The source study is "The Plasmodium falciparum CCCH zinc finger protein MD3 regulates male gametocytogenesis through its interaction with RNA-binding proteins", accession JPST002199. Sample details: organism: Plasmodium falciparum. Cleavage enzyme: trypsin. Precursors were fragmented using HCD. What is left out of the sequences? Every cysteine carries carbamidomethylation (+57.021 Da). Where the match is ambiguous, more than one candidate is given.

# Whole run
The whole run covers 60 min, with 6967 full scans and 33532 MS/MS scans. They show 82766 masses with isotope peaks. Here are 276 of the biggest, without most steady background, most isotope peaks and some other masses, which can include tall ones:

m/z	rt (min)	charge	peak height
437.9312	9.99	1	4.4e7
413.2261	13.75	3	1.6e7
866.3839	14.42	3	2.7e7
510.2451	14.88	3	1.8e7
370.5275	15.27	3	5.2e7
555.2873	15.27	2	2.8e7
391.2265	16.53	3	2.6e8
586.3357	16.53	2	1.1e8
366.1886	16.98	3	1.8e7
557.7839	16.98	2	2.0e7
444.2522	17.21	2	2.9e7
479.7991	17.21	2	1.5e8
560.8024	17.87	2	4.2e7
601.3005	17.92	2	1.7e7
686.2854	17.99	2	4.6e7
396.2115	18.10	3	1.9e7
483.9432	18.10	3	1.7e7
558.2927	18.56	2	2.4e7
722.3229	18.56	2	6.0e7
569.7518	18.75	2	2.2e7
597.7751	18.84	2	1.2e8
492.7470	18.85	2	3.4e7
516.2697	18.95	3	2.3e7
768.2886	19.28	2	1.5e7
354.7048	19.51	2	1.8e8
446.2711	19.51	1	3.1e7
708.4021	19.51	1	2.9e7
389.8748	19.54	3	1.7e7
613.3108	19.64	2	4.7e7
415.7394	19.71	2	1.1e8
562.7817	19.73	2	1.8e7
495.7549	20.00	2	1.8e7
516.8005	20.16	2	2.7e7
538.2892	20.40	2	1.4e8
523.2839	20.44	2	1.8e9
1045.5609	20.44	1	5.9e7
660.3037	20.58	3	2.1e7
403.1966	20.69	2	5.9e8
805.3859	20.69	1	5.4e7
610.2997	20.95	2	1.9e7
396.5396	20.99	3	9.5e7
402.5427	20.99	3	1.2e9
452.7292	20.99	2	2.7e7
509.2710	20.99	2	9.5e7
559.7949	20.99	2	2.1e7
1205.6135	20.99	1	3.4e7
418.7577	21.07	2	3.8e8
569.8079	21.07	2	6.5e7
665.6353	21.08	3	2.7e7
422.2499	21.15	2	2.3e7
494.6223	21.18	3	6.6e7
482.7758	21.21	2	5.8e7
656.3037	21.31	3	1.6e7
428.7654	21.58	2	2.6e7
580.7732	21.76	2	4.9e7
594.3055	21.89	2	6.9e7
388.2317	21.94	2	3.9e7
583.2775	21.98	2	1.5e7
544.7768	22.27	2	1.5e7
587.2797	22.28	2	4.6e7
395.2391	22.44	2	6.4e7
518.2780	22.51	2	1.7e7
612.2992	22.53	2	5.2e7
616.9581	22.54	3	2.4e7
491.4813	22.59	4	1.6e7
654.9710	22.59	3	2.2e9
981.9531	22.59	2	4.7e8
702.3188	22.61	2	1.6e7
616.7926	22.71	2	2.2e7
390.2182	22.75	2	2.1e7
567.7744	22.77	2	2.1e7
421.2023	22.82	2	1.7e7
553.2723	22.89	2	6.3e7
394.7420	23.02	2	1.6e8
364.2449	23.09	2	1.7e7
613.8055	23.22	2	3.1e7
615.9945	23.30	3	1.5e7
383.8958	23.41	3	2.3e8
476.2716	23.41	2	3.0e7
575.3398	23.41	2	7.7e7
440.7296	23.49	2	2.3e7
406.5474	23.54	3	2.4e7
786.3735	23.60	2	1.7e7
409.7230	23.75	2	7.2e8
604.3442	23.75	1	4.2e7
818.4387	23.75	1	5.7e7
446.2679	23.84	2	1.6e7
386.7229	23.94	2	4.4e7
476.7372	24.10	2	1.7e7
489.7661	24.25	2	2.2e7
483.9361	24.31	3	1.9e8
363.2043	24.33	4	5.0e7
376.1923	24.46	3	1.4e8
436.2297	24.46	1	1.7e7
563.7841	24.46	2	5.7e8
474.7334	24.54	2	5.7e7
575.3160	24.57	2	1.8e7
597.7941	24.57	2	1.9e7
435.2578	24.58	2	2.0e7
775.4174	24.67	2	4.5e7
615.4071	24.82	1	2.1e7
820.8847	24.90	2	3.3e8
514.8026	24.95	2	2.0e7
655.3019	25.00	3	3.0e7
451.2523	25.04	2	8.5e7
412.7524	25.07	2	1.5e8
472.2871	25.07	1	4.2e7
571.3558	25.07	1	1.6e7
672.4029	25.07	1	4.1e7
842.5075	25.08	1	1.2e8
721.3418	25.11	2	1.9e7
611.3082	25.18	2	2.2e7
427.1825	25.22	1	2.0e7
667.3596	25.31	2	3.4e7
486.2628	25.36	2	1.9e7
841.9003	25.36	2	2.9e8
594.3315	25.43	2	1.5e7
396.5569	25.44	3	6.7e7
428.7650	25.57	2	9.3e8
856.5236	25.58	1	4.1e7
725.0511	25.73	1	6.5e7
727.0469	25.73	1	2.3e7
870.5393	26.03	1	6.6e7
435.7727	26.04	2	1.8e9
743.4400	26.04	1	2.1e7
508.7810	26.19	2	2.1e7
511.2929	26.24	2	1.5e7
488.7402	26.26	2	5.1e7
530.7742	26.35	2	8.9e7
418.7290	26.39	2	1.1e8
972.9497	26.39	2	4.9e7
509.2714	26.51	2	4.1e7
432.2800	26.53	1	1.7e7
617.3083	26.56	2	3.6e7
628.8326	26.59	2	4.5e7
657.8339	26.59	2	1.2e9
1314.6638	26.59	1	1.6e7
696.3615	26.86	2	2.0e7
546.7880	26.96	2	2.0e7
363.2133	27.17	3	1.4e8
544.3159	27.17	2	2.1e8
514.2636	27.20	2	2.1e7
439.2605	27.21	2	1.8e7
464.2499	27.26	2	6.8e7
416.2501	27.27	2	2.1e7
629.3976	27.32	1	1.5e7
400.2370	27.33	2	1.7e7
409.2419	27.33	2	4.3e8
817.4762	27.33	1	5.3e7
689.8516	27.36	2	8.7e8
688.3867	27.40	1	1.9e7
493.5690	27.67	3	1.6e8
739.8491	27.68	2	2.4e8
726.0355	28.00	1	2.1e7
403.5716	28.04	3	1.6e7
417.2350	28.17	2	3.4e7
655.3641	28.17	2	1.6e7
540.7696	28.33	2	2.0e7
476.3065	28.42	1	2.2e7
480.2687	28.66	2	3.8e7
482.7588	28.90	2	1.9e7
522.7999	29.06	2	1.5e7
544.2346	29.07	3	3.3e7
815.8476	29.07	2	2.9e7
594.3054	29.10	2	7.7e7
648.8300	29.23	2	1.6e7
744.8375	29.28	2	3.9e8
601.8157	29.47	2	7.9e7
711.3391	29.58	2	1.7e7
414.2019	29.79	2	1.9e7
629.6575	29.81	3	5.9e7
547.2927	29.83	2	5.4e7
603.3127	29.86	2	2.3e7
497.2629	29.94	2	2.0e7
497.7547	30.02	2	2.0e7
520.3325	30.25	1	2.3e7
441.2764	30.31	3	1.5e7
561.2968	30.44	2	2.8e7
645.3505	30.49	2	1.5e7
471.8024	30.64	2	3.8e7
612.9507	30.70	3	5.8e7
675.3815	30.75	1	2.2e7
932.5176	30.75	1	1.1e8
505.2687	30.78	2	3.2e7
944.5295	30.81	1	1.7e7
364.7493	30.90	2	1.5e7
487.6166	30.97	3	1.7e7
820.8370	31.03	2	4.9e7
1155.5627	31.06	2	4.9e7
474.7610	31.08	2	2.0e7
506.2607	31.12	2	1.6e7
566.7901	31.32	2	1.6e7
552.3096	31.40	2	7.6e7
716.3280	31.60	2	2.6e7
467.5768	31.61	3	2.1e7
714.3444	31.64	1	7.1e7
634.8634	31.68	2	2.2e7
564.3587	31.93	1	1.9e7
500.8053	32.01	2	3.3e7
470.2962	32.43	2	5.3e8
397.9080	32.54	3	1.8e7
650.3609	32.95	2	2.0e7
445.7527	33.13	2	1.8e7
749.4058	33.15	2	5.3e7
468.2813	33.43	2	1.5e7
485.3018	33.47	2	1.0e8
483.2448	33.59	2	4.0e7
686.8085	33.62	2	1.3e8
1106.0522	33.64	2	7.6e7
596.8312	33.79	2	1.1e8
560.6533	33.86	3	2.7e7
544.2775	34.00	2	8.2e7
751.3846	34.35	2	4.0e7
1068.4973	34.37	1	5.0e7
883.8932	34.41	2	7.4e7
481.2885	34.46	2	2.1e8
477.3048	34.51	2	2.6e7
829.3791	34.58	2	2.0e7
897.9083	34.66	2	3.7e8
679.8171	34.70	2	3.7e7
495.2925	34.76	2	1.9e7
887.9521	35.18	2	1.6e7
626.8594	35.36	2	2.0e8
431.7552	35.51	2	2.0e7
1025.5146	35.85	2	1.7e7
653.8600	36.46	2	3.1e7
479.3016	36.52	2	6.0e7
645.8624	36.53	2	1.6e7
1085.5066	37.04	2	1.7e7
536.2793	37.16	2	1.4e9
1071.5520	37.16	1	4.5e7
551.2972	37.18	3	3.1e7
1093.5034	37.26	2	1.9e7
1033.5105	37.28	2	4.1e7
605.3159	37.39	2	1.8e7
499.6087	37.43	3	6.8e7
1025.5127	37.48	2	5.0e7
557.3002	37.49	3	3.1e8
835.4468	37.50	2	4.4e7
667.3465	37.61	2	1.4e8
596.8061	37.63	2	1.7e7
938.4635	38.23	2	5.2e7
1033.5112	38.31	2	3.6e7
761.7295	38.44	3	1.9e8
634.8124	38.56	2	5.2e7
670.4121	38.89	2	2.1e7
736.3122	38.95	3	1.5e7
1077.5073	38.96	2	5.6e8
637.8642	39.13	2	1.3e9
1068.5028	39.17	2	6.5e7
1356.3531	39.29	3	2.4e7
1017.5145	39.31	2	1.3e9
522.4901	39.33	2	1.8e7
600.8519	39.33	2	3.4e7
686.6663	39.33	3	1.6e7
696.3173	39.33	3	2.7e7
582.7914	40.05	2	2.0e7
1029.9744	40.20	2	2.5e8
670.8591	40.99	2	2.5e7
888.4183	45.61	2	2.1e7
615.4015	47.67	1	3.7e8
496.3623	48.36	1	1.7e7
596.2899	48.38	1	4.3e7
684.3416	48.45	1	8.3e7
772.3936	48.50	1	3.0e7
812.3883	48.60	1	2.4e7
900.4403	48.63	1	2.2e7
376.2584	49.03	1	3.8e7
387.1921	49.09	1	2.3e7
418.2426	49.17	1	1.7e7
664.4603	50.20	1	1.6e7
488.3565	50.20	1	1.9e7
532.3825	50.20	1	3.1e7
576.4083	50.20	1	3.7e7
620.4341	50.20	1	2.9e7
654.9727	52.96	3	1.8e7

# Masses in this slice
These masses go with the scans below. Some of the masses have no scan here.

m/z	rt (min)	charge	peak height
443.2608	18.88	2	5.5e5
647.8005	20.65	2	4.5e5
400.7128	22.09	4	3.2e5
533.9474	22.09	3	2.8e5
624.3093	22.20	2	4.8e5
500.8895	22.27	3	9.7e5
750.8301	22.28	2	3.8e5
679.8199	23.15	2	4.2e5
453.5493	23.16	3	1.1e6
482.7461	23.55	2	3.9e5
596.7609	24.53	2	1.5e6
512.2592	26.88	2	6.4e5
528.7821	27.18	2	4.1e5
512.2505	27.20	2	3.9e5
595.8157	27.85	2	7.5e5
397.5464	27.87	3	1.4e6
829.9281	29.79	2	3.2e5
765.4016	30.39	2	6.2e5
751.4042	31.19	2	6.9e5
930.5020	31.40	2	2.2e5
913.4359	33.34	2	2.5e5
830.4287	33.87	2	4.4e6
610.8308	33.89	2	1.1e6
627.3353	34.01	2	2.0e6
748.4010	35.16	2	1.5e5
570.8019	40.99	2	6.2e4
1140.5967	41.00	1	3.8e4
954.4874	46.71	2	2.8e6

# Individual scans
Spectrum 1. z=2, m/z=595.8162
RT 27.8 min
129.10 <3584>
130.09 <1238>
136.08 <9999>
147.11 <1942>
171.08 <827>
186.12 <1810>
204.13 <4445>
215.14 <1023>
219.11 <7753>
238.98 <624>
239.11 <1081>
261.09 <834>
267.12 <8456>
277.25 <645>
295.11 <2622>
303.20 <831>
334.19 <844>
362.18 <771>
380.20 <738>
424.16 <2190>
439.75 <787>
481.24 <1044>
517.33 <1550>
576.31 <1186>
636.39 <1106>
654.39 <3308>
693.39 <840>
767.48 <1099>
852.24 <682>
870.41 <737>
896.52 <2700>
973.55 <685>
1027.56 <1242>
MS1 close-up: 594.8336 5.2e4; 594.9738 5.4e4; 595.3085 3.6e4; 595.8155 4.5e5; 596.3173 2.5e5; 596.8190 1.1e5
Assignment: YMEIHTLVGK
Match confidence: 0.99
Close rivals: none
Labelled peaks:
y1-H2O	129.10
y1-NH3	130.09
imm Y	136.08
y1	147.11
y2-H2O	186.12
y2	204.13
int TL	215.14
int HT	239.11
int ME	261.09
a2	267.12
b2	295.11
y3	303.20
b3	424.16
y8-H2O++	439.75
y5	517.33
y6	654.39
y7	767.48
y8	896.52
y9	1027.56

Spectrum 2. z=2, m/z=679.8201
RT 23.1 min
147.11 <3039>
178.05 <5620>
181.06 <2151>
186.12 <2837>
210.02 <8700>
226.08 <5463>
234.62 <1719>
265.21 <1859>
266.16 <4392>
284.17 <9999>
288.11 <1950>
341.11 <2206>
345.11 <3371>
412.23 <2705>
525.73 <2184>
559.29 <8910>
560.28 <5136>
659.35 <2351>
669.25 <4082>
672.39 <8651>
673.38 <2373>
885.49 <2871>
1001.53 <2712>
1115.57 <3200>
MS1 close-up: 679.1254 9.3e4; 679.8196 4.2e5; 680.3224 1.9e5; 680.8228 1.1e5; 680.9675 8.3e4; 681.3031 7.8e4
Assignment: ENDDNVLFQHK
Match confidence: 0.99
Close rivals: none
Labelled peaks:
y1	147.11
b2-H2O	226.08
y2-H2O	266.16
y2	284.17
b3-H2O	341.11
int NDD	345.11
y3	412.23
y4	559.29
b6-H2O	669.25
y5	672.39
y7	885.49
y9	1115.57

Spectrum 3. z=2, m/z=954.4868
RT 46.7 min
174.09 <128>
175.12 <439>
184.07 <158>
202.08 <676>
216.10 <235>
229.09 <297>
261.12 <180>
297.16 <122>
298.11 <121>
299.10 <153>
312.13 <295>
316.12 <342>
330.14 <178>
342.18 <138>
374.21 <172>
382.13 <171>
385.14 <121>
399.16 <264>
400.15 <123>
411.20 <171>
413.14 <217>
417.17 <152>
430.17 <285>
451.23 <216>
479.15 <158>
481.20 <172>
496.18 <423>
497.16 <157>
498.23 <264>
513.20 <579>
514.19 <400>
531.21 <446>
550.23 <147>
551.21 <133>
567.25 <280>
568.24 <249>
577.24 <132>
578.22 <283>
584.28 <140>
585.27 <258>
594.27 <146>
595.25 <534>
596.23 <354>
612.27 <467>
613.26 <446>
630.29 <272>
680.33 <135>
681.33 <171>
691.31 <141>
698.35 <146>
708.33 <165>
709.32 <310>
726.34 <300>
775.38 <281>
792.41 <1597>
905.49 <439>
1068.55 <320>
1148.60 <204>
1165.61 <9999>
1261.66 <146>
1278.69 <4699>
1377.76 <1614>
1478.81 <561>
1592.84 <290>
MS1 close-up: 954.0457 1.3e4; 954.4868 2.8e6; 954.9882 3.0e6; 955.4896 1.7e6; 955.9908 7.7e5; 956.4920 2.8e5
Assignment: NSNNTVLPYLPMLFER
Match confidence: 0.99
Close rivals: none
Labelled peaks:
a2	174.09
y1	175.12
b2-H2O	184.07
b2	202.08
int NT	216.10
int NN	229.09
int PY	261.12
b3-H2O	298.11
b3-NH3	299.10
int NNT-H2O	312.13
b3	316.12
int NNT	330.14
int LPM	342.18
int LPY	374.21
b4-NH3	413.14
int SNNT	417.17
b4	430.17
y3	451.23
b5-H2O	513.20
b5-NH3	514.19
b5	531.21
b6-H2O	612.27
b6-NH3	613.26
b6	630.29
b7-NH3	726.34
y6-NH3	775.38
y6	792.41
y7	905.49
y8	1068.55
y9	1165.61
y10-NH3	1261.66
y10	1278.69
y11	1377.76
y12	1478.81
y13	1592.84

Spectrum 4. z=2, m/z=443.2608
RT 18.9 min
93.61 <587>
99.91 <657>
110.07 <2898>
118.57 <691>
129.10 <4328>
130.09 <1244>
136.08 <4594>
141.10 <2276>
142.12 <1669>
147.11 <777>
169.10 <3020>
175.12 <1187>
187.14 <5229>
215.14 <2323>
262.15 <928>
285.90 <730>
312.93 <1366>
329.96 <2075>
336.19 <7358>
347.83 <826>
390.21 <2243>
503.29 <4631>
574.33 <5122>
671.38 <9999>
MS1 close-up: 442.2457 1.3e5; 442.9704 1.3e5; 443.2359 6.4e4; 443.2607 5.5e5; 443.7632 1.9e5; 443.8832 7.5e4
Assignment: ITPAIQSR
Match confidence: 0.99
Close rivals: none
Labelled peaks:
int PA-CO	141.10
int PA	169.10
y1	175.12
a2	187.14
b2	215.14
y2	262.15
y6++	336.19
y3	390.21
y4	503.29
y5	574.33
y6	671.38

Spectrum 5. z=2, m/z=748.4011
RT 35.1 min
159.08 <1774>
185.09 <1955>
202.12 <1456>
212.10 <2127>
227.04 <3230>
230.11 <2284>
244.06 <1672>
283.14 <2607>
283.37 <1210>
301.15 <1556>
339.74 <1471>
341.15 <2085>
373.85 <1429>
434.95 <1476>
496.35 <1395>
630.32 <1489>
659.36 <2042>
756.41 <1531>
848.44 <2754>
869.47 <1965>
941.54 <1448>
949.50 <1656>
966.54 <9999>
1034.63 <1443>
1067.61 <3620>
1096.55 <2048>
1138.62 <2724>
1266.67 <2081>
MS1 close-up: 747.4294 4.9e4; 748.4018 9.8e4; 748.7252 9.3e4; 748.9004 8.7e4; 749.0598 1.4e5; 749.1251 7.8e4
Assignment: QTQATPLFYVTAR
Match confidence: 0.85
Close rivals: none
Labelled peaks:
a2	202.12
b2-H2O	212.10
b2	230.11
int TQA-H2O	283.14
int TQA	301.15
b3-NH3	341.15
y6	756.41
y8-NH3	949.50
y8	966.54
y10	1138.62
y11	1266.67

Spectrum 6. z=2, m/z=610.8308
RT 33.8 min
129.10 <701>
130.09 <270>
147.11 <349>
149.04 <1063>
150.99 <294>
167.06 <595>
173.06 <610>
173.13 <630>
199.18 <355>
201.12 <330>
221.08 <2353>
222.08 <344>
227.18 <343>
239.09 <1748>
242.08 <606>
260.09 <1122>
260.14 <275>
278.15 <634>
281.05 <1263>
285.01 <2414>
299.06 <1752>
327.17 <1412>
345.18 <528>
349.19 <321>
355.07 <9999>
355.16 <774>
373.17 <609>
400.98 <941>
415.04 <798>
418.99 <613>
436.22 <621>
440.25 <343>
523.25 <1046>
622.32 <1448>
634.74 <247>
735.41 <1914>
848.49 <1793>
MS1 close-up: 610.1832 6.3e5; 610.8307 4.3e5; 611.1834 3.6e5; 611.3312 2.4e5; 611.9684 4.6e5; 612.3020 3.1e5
Assignment: GDSIILVSSAMK
Match confidence: 0.99
Close rivals: none
Labelled peaks:
y1-H2O	129.10
y1-NH3	130.09
y1	147.11
b2	173.06
b3-H2O	242.08
b3	260.09
y2-H2O	260.14
y2	278.15
a4	345.18
y3	349.19
b4-H2O	355.16
b4	373.17
y4	436.22
y5	523.25
y6	622.32
y7	735.41
y8	848.49

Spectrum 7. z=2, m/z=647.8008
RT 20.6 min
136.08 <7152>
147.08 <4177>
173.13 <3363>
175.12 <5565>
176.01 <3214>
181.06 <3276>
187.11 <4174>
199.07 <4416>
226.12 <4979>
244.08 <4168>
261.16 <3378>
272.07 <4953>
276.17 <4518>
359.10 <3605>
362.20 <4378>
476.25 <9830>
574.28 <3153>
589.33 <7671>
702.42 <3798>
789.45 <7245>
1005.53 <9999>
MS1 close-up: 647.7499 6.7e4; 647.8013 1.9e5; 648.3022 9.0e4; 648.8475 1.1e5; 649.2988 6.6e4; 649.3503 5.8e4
Assignment: ECSESLINTNK
Match confidence: 0.99
Close rivals: none
Labelled peaks:
y2	261.16
b2-H2O	272.07
b3-H2O	359.10
y3	362.20
y4	476.25
y10-H2O++	574.28
y5	589.33
y6	702.42
y7	789.45
y9	1005.53

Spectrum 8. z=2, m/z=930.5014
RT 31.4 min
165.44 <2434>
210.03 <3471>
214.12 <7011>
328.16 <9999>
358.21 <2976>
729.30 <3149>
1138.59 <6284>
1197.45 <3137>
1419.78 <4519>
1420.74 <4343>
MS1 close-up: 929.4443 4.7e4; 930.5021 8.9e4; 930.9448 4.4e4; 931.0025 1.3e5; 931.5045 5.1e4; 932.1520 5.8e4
Assignment: VNNIPAIPNENINVPNK
Match confidence: 0.90
Close rivals: none
Labelled peaks:
b2	214.12
b3	328.16
y3	358.21
y10	1138.59
y13	1419.78

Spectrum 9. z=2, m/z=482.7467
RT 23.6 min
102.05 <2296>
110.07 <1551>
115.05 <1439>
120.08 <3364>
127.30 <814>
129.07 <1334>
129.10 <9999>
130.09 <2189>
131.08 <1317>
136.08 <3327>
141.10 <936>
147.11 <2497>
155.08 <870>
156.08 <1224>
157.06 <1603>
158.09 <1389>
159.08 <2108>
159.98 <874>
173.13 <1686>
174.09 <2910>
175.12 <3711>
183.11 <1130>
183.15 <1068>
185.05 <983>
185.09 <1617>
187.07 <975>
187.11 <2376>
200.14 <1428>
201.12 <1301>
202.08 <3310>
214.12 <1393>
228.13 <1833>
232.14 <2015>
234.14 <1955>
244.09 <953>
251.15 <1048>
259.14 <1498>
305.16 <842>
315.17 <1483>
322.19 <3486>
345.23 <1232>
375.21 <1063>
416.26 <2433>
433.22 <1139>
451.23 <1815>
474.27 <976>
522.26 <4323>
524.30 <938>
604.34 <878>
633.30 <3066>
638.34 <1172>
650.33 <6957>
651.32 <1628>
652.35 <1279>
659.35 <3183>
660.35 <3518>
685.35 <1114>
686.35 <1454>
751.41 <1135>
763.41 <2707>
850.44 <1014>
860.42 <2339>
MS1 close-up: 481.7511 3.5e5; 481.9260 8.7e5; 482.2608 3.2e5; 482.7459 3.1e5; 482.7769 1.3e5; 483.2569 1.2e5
Assignment: NSLQAEFR
Match confidence: 0.99
Close rivals: none
Labelled peaks:
imm E	102.05
imm F	120.08
y1-NH3	158.09
a2	174.09
y1	175.12
b2-NH3	185.05
b2	202.08
y2-NH3	305.16
b3	315.17
y2	322.19
y3-H2O	433.22
y3	451.23
y4	522.26
y5-NH3	633.30
y5	650.33
y6	763.41
y7	850.44

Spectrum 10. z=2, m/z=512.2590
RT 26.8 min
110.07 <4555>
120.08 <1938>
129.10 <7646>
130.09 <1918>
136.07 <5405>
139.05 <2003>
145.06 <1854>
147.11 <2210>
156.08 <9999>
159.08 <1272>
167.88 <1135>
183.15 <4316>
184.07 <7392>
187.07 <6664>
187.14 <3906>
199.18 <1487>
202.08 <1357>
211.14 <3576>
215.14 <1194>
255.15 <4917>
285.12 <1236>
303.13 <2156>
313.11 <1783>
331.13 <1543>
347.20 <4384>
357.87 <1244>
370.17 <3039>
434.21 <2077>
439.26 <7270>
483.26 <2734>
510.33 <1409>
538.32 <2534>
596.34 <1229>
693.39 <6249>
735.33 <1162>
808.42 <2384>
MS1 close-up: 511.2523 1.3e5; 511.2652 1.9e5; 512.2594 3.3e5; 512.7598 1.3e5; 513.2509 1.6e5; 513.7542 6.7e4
Assignment: GSGEPLIDVH
Match confidence: 0.99
Close rivals: none
Labelled peaks:
imm H	110.07
b2	145.06
y1	156.08
int GE-CO	159.08
int PL-CO	183.15
b3-H2O	184.07
int GE	187.07
b3	202.08
int PL	211.14
y2	255.15
b4-H2O	313.11
y6++	347.20
y3	370.17
int PLID	439.26
y4	483.26
int PLIDV	538.32
y5	596.34
y6	693.39

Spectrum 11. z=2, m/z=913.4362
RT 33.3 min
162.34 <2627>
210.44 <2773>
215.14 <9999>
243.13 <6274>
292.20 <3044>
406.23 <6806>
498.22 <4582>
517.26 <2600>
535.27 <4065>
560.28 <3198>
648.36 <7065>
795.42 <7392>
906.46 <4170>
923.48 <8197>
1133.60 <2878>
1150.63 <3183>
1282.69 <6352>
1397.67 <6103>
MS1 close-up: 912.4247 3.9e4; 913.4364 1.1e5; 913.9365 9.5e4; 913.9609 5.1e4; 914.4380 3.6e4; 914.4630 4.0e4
Assignment: ELADSCNIQFLETSAK
Match confidence: 0.99
Close rivals: none
Labelled peaks:
a2	215.14
b2	243.13
y4	406.23
b5-H2O	498.22
y5-H2O	517.26
y5	535.27
y6	648.36
y7	795.42
y8-NH3	906.46
y8	923.48
y10-NH3	1133.60
y10	1150.63
y12	1397.67

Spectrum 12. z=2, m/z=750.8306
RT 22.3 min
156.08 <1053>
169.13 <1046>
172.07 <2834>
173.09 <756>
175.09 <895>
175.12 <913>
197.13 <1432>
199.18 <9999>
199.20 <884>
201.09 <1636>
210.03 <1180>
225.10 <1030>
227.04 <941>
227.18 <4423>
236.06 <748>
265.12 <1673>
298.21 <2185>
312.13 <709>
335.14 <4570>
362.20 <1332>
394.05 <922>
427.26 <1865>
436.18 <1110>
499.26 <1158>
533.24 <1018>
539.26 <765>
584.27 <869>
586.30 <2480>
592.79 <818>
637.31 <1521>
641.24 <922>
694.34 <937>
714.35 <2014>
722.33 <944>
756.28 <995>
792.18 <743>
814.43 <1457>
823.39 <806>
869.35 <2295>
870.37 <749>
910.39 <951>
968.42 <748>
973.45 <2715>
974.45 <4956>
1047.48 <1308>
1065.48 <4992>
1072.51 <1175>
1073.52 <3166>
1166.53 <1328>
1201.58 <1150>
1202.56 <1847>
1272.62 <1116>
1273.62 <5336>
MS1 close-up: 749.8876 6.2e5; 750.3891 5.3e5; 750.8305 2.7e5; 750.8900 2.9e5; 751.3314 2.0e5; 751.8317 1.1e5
Assignment: NGYTPVLDCHTSH
Match confidence: 0.99
Close rivals: none
Labelled peaks:
y1	156.08
b2	172.07
y2-H2O	225.10
b3	335.14
b4	436.18
b5	533.24
y5	641.24
int PVLDCH	722.33
y6	756.28
y7	869.35
y8	968.42
y9	1065.48
y10	1166.53

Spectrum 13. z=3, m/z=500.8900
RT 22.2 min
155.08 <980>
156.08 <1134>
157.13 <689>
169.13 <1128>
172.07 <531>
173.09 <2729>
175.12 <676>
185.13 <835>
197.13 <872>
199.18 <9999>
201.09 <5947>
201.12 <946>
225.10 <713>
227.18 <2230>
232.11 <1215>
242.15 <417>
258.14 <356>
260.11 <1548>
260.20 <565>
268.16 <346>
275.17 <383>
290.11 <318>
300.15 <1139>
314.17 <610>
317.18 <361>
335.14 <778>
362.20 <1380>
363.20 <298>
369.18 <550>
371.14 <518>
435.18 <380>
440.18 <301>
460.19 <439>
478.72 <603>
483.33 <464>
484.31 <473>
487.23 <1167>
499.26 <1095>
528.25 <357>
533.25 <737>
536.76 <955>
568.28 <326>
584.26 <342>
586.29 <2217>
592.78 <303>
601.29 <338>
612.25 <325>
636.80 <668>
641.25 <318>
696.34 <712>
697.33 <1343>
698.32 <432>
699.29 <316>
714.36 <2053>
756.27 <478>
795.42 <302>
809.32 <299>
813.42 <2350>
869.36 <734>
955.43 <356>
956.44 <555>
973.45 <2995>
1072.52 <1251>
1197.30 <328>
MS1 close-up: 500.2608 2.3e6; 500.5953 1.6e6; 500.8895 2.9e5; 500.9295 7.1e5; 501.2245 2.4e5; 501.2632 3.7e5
The same neutral mass as scan 12, at another charge and at about the same time. The peaks in common include that scan's b2, b3, b5, y1, y5, y6 and y7.
Assignment: NGYTPVLDCHTSH
Match confidence: 0.85
Close rivals: none
Labelled peaks:
y1	156.08
b2	172.07
y2-H2O	225.10
b3	335.14
y7++	435.18
b5	533.25
y5	641.25
y6	756.27
y7	869.36

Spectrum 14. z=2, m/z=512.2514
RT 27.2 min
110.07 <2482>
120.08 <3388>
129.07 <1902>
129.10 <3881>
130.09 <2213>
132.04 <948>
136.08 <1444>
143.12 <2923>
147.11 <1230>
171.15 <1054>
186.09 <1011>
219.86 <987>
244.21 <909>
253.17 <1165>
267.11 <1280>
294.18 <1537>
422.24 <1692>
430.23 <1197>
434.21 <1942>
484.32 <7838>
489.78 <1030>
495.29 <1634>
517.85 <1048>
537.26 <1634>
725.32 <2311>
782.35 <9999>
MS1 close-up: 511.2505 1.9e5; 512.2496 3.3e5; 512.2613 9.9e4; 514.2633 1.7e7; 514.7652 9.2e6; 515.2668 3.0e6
Assignment: AGLGGMDQFK
Match confidence: 0.99
Close rivals: none
Labelled peaks:
imm F	120.08
b2	129.07
y1-H2O	129.10
y1-NH3	130.09
y1	147.11
y2	294.18
y3	422.24
y4	537.26
y7	782.35

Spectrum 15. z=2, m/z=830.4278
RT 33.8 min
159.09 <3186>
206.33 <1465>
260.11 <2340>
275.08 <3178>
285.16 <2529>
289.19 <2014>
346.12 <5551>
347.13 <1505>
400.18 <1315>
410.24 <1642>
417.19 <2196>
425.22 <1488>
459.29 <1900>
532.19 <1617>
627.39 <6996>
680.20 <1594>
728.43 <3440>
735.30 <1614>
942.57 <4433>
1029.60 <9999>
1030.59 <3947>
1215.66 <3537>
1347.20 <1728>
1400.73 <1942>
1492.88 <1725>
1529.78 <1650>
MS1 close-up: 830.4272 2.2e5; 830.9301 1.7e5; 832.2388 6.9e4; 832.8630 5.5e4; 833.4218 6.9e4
Assignment: VCGGAWSLTTPAAVAAK
Match confidence: 0.99
Close rivals: none
Labelled peaks:
imm W	159.09
b2	260.11
int CGG	275.08
y3	289.19
int CGGA	346.12
int PAAVA	410.24
y5	459.29
y7	627.39
y8	728.43
y10	942.57
y11	1029.60
y12	1215.66
y15	1400.73

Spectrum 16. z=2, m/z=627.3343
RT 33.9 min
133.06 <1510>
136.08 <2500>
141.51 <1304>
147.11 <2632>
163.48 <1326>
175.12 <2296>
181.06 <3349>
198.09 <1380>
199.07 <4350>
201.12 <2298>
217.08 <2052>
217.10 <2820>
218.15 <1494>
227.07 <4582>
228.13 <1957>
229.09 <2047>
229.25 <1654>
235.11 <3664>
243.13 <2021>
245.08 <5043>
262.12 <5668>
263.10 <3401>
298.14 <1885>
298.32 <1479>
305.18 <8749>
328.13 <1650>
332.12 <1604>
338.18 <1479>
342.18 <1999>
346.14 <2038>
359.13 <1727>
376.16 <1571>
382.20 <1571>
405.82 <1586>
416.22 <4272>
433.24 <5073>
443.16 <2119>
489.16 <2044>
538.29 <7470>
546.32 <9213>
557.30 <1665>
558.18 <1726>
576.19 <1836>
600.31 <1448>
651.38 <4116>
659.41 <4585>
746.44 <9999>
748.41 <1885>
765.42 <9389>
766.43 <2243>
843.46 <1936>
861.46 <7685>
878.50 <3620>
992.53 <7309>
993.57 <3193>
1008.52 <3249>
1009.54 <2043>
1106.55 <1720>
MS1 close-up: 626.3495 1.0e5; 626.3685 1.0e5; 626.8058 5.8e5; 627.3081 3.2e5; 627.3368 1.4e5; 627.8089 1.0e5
Assignment: FNNLNISLYR
Match confidence: 0.99
Close rivals: none
Labelled peaks:
imm Y	136.08
y1	175.12
b2	262.12
y2	338.18
int NNL	342.18
b3-NH3	359.13
b3	376.16
y4	538.29
y5	651.38
y6-NH3	748.41
y6	765.42
y7	878.50
y8	992.53
Likely co-fragmented peptide: EDFDSLLQSAK, 2+, precursor 626.80. Ions: y1 147.11, y2 218.15, b2 245.08, y3 305.18, y4 433.24, y5 546.32, y6 659.41, y7 746.44

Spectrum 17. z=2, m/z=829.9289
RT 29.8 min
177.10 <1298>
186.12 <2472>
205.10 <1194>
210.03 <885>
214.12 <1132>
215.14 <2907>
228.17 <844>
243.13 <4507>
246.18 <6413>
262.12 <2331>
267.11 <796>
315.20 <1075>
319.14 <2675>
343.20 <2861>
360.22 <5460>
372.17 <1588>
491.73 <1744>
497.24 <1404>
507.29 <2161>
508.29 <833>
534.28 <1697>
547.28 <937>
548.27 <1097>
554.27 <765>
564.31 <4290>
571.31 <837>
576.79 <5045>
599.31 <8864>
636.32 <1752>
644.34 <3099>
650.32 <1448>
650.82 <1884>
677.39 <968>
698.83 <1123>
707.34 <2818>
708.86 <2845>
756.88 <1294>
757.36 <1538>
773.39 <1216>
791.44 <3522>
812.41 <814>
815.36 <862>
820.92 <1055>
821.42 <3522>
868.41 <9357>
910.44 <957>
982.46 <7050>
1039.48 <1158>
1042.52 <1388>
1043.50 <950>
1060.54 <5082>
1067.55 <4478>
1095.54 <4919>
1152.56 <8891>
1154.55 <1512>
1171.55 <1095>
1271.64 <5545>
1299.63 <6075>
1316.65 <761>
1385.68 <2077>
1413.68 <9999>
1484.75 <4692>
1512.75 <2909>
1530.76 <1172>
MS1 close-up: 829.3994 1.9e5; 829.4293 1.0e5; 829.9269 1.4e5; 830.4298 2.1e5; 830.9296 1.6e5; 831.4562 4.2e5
Assignment: LEEARPGDNIGFNVK
Match confidence: 0.99
Close rivals: none
Labelled peaks:
int GF-CO	177.10
int NV-CO	186.12
int GF	205.10
int NV	214.12
a2	215.14
y2-H2O	228.17
b2	243.13
y2	246.18
int FN	262.12
int GFN	319.14
y3-NH3	343.20
y3	360.22
b3	372.17
b9++	491.73
int PGDNI	497.24
y4	507.29
y5-NH3	547.28
b10++	548.27
y5	564.31
b11++	576.79
b5	599.31
y12++	644.34
b12++	650.32
y6	677.39
b13-NH3++	698.83
b13++	707.34
y13++	708.86
b14++	756.88
y14++	773.39
y7	791.44
parent-H2O++	820.92
parent-NH3++	821.42
b8	868.41
b9	982.46
y10	1060.54
a10	1067.55
b10	1095.54
b11	1152.56
a12	1271.64
b12	1299.63
a13	1385.68
b13	1413.68
a14	1484.75
b14	1512.75

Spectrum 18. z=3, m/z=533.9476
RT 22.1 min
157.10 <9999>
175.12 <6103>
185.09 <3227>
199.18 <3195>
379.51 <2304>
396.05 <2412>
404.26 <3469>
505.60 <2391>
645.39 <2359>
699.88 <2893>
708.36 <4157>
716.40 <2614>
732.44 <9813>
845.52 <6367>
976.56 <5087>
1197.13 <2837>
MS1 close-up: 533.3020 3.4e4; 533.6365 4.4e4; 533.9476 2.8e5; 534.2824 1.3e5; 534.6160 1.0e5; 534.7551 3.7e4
Assignment: SPSTNHMITNLTKR
Match confidence: 0.90
Close rivals: none
Labelled peaks:
a2	157.10
y1	175.12
b2	185.09
y3	404.26
y6	732.44
y7	845.52
y8	976.56

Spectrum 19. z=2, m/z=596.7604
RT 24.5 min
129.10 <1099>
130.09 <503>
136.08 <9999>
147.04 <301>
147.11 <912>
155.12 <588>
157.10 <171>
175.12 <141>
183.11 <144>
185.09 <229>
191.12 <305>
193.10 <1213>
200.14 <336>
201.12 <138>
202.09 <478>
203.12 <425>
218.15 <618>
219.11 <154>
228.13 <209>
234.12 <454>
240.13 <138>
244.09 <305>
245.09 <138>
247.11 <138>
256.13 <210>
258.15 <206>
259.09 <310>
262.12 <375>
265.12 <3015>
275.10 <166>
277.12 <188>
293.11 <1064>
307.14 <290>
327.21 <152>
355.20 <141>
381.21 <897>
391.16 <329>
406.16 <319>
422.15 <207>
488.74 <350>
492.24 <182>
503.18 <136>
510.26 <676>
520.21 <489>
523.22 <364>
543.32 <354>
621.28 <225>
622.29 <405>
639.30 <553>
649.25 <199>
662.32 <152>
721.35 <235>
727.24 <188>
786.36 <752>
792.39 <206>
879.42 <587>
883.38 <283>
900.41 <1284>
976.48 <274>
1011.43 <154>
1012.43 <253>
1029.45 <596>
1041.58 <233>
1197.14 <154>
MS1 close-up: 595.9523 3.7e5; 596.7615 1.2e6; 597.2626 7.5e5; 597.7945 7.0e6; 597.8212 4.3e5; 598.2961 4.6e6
Assignment: YENFEEYAK
Match confidence: 0.99
Close rivals: none
Labelled peaks:
y1-H2O	129.10
y1-NH3	130.09
imm Y	136.08
y1	147.11
y2-H2O	200.14
y2-NH3	201.12
y2	218.15
int NF-CO	234.12
int EN	244.09
int EE	259.09
int NF	262.12
a2	265.12
b2-H2O	275.10
int FE	277.12
b2	293.11
y3	381.21
int ENF	391.16
int FEE	406.16
int EEY	422.15
y4-H2O	492.24
y4	510.26
int ENFE	520.21
y5-H2O	621.28
y5	639.30
y6	786.36
y7-NH3	883.38
y7	900.41
y8-H2O	1011.43
y8-NH3	1012.43
y8	1029.45

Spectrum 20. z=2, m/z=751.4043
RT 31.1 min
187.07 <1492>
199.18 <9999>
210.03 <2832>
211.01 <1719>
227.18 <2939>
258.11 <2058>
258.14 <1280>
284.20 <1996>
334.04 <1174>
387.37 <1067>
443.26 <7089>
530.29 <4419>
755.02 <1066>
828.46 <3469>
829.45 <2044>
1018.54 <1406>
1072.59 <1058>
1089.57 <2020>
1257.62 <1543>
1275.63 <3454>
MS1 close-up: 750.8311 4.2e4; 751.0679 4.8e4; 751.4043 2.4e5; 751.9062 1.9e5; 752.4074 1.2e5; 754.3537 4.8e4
Assignment: LIGEAW(+3.99)GQLSPAQK
Match confidence: 0.90
Close rivals: none
Labelled peaks:
int GE	187.07
a2	199.18
b2	227.18
int GEA	258.11
y2-NH3	258.14
b3	284.20
y4	443.26
y5	530.29
y8	828.46
y9	1018.54
y10	1089.57
y12-H2O	1257.62
y12	1275.63

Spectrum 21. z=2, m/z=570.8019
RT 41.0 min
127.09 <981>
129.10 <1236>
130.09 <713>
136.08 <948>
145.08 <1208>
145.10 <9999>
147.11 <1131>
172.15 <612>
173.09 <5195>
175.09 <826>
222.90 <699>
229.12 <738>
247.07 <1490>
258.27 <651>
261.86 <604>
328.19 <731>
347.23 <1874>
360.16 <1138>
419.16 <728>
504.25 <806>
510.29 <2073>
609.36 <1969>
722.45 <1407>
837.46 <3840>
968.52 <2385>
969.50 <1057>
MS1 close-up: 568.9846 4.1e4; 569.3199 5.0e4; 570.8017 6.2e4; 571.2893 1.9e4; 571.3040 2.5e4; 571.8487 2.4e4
Assignment: TAMDIVYSLK
Match confidence: 0.99
Close rivals: none
Labelled peaks:
y1-H2O	129.10
y1-NH3	130.09
imm Y	136.08
a2	145.10
y1	147.11
b2	173.09
int DI	229.12
int MD	247.07
int DIV	328.19
y3	347.23
int MDI	360.16
b4	419.16
y4	510.29
y5	609.36
y6	722.45
y7	837.46
y8	968.52

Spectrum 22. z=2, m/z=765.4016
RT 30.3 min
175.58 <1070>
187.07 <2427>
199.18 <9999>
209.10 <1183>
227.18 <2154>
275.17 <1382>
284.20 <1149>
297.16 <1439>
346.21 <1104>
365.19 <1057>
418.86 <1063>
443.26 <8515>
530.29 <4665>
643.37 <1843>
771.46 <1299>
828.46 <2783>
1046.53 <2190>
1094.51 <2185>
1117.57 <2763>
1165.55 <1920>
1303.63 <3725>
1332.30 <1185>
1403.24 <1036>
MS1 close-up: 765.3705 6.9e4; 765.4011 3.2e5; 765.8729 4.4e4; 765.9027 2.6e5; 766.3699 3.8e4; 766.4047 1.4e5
Compared with scan 20, this peptide measures about 27.99 Da heavier. Recurring here: that scan's b2, b3, y4, y5 and y8. Moved by the same mass: that scan's y9 to 1046.53, y10 to 1117.57, y12 to 1303.63.
Assignment: LIGEAW(+31.99)GQLSPAQK
Match confidence: 0.90
Close rivals: none
Labelled peaks:
int GE	187.07
a2	199.18
b2	227.18
y2	275.17
b3	284.20
int PAQ	297.16
y3	346.21
y4	443.26
y5	530.29
y6	643.37
y8	828.46
y9	1046.53
y10	1117.57
y12	1303.63

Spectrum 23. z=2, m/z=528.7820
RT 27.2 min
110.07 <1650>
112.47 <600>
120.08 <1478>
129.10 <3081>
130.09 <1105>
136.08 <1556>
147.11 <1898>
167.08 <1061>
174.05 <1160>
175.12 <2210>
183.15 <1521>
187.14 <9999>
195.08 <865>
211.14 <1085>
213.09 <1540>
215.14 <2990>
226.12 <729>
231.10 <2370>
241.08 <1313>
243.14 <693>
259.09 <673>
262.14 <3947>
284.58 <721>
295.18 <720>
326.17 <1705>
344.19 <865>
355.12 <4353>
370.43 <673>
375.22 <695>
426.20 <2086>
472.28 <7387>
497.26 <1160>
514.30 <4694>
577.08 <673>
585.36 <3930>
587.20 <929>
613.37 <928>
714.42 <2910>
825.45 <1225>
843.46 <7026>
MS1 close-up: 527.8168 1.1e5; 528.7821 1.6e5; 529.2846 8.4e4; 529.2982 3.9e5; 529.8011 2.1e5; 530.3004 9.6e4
Assignment: EENVLPIDK
Match confidence: 0.99
Close rivals: none
Labelled peaks:
y1-H2O	129.10
y1-NH3	130.09
y1	147.11
a2	231.10
b2-H2O	241.08
b2	259.09
y2	262.14
int PID	326.17
b3-H2O	355.12
y3	375.22
y4	472.28
y5	585.36

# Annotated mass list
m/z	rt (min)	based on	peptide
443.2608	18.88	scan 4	ITPAIQSR
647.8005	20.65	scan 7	ECSESLINTNK
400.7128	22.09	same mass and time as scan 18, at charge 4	SPSTNHMITNLTKR
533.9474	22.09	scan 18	SPSTNHMITNLTKR
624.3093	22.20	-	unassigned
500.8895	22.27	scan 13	NGYTPVLDCHTSH
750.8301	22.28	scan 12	NGYTPVLDCHTSH
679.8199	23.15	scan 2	ENDDNVLFQHK
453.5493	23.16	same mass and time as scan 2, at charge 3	ENDDNVLFQHK
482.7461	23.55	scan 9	NSLQAEFR
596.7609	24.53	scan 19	YENFEEYAK
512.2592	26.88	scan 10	GSGEPLIDVH
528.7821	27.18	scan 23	EENVLPIDK
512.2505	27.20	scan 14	AGLGGMDQFK
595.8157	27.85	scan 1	YMEIHTLVGK
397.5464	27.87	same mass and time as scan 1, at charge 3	YMEIHTLVGK
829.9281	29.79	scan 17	LEEARPGDNIGFNVK
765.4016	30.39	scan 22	LIGEAW(+31.99)GQLSPAQK
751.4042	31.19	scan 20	LIGEAW(+3.99)GQLSPAQK
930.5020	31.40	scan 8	VNNIPAIPNENINVPNK
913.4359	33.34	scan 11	ELADSCNIQFLETSAK
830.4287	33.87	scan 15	VCGGAWSLTTPAAVAAK
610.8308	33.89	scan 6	GDSIILVSSAMK
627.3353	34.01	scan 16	FNNLNISLYR
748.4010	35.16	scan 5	QTQATPLFYVTAR
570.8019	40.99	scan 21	TAMDIVYSLK
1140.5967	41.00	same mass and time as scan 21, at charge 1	TAMDIVYSLK
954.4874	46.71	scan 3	NSNNTVLPYLPMLFER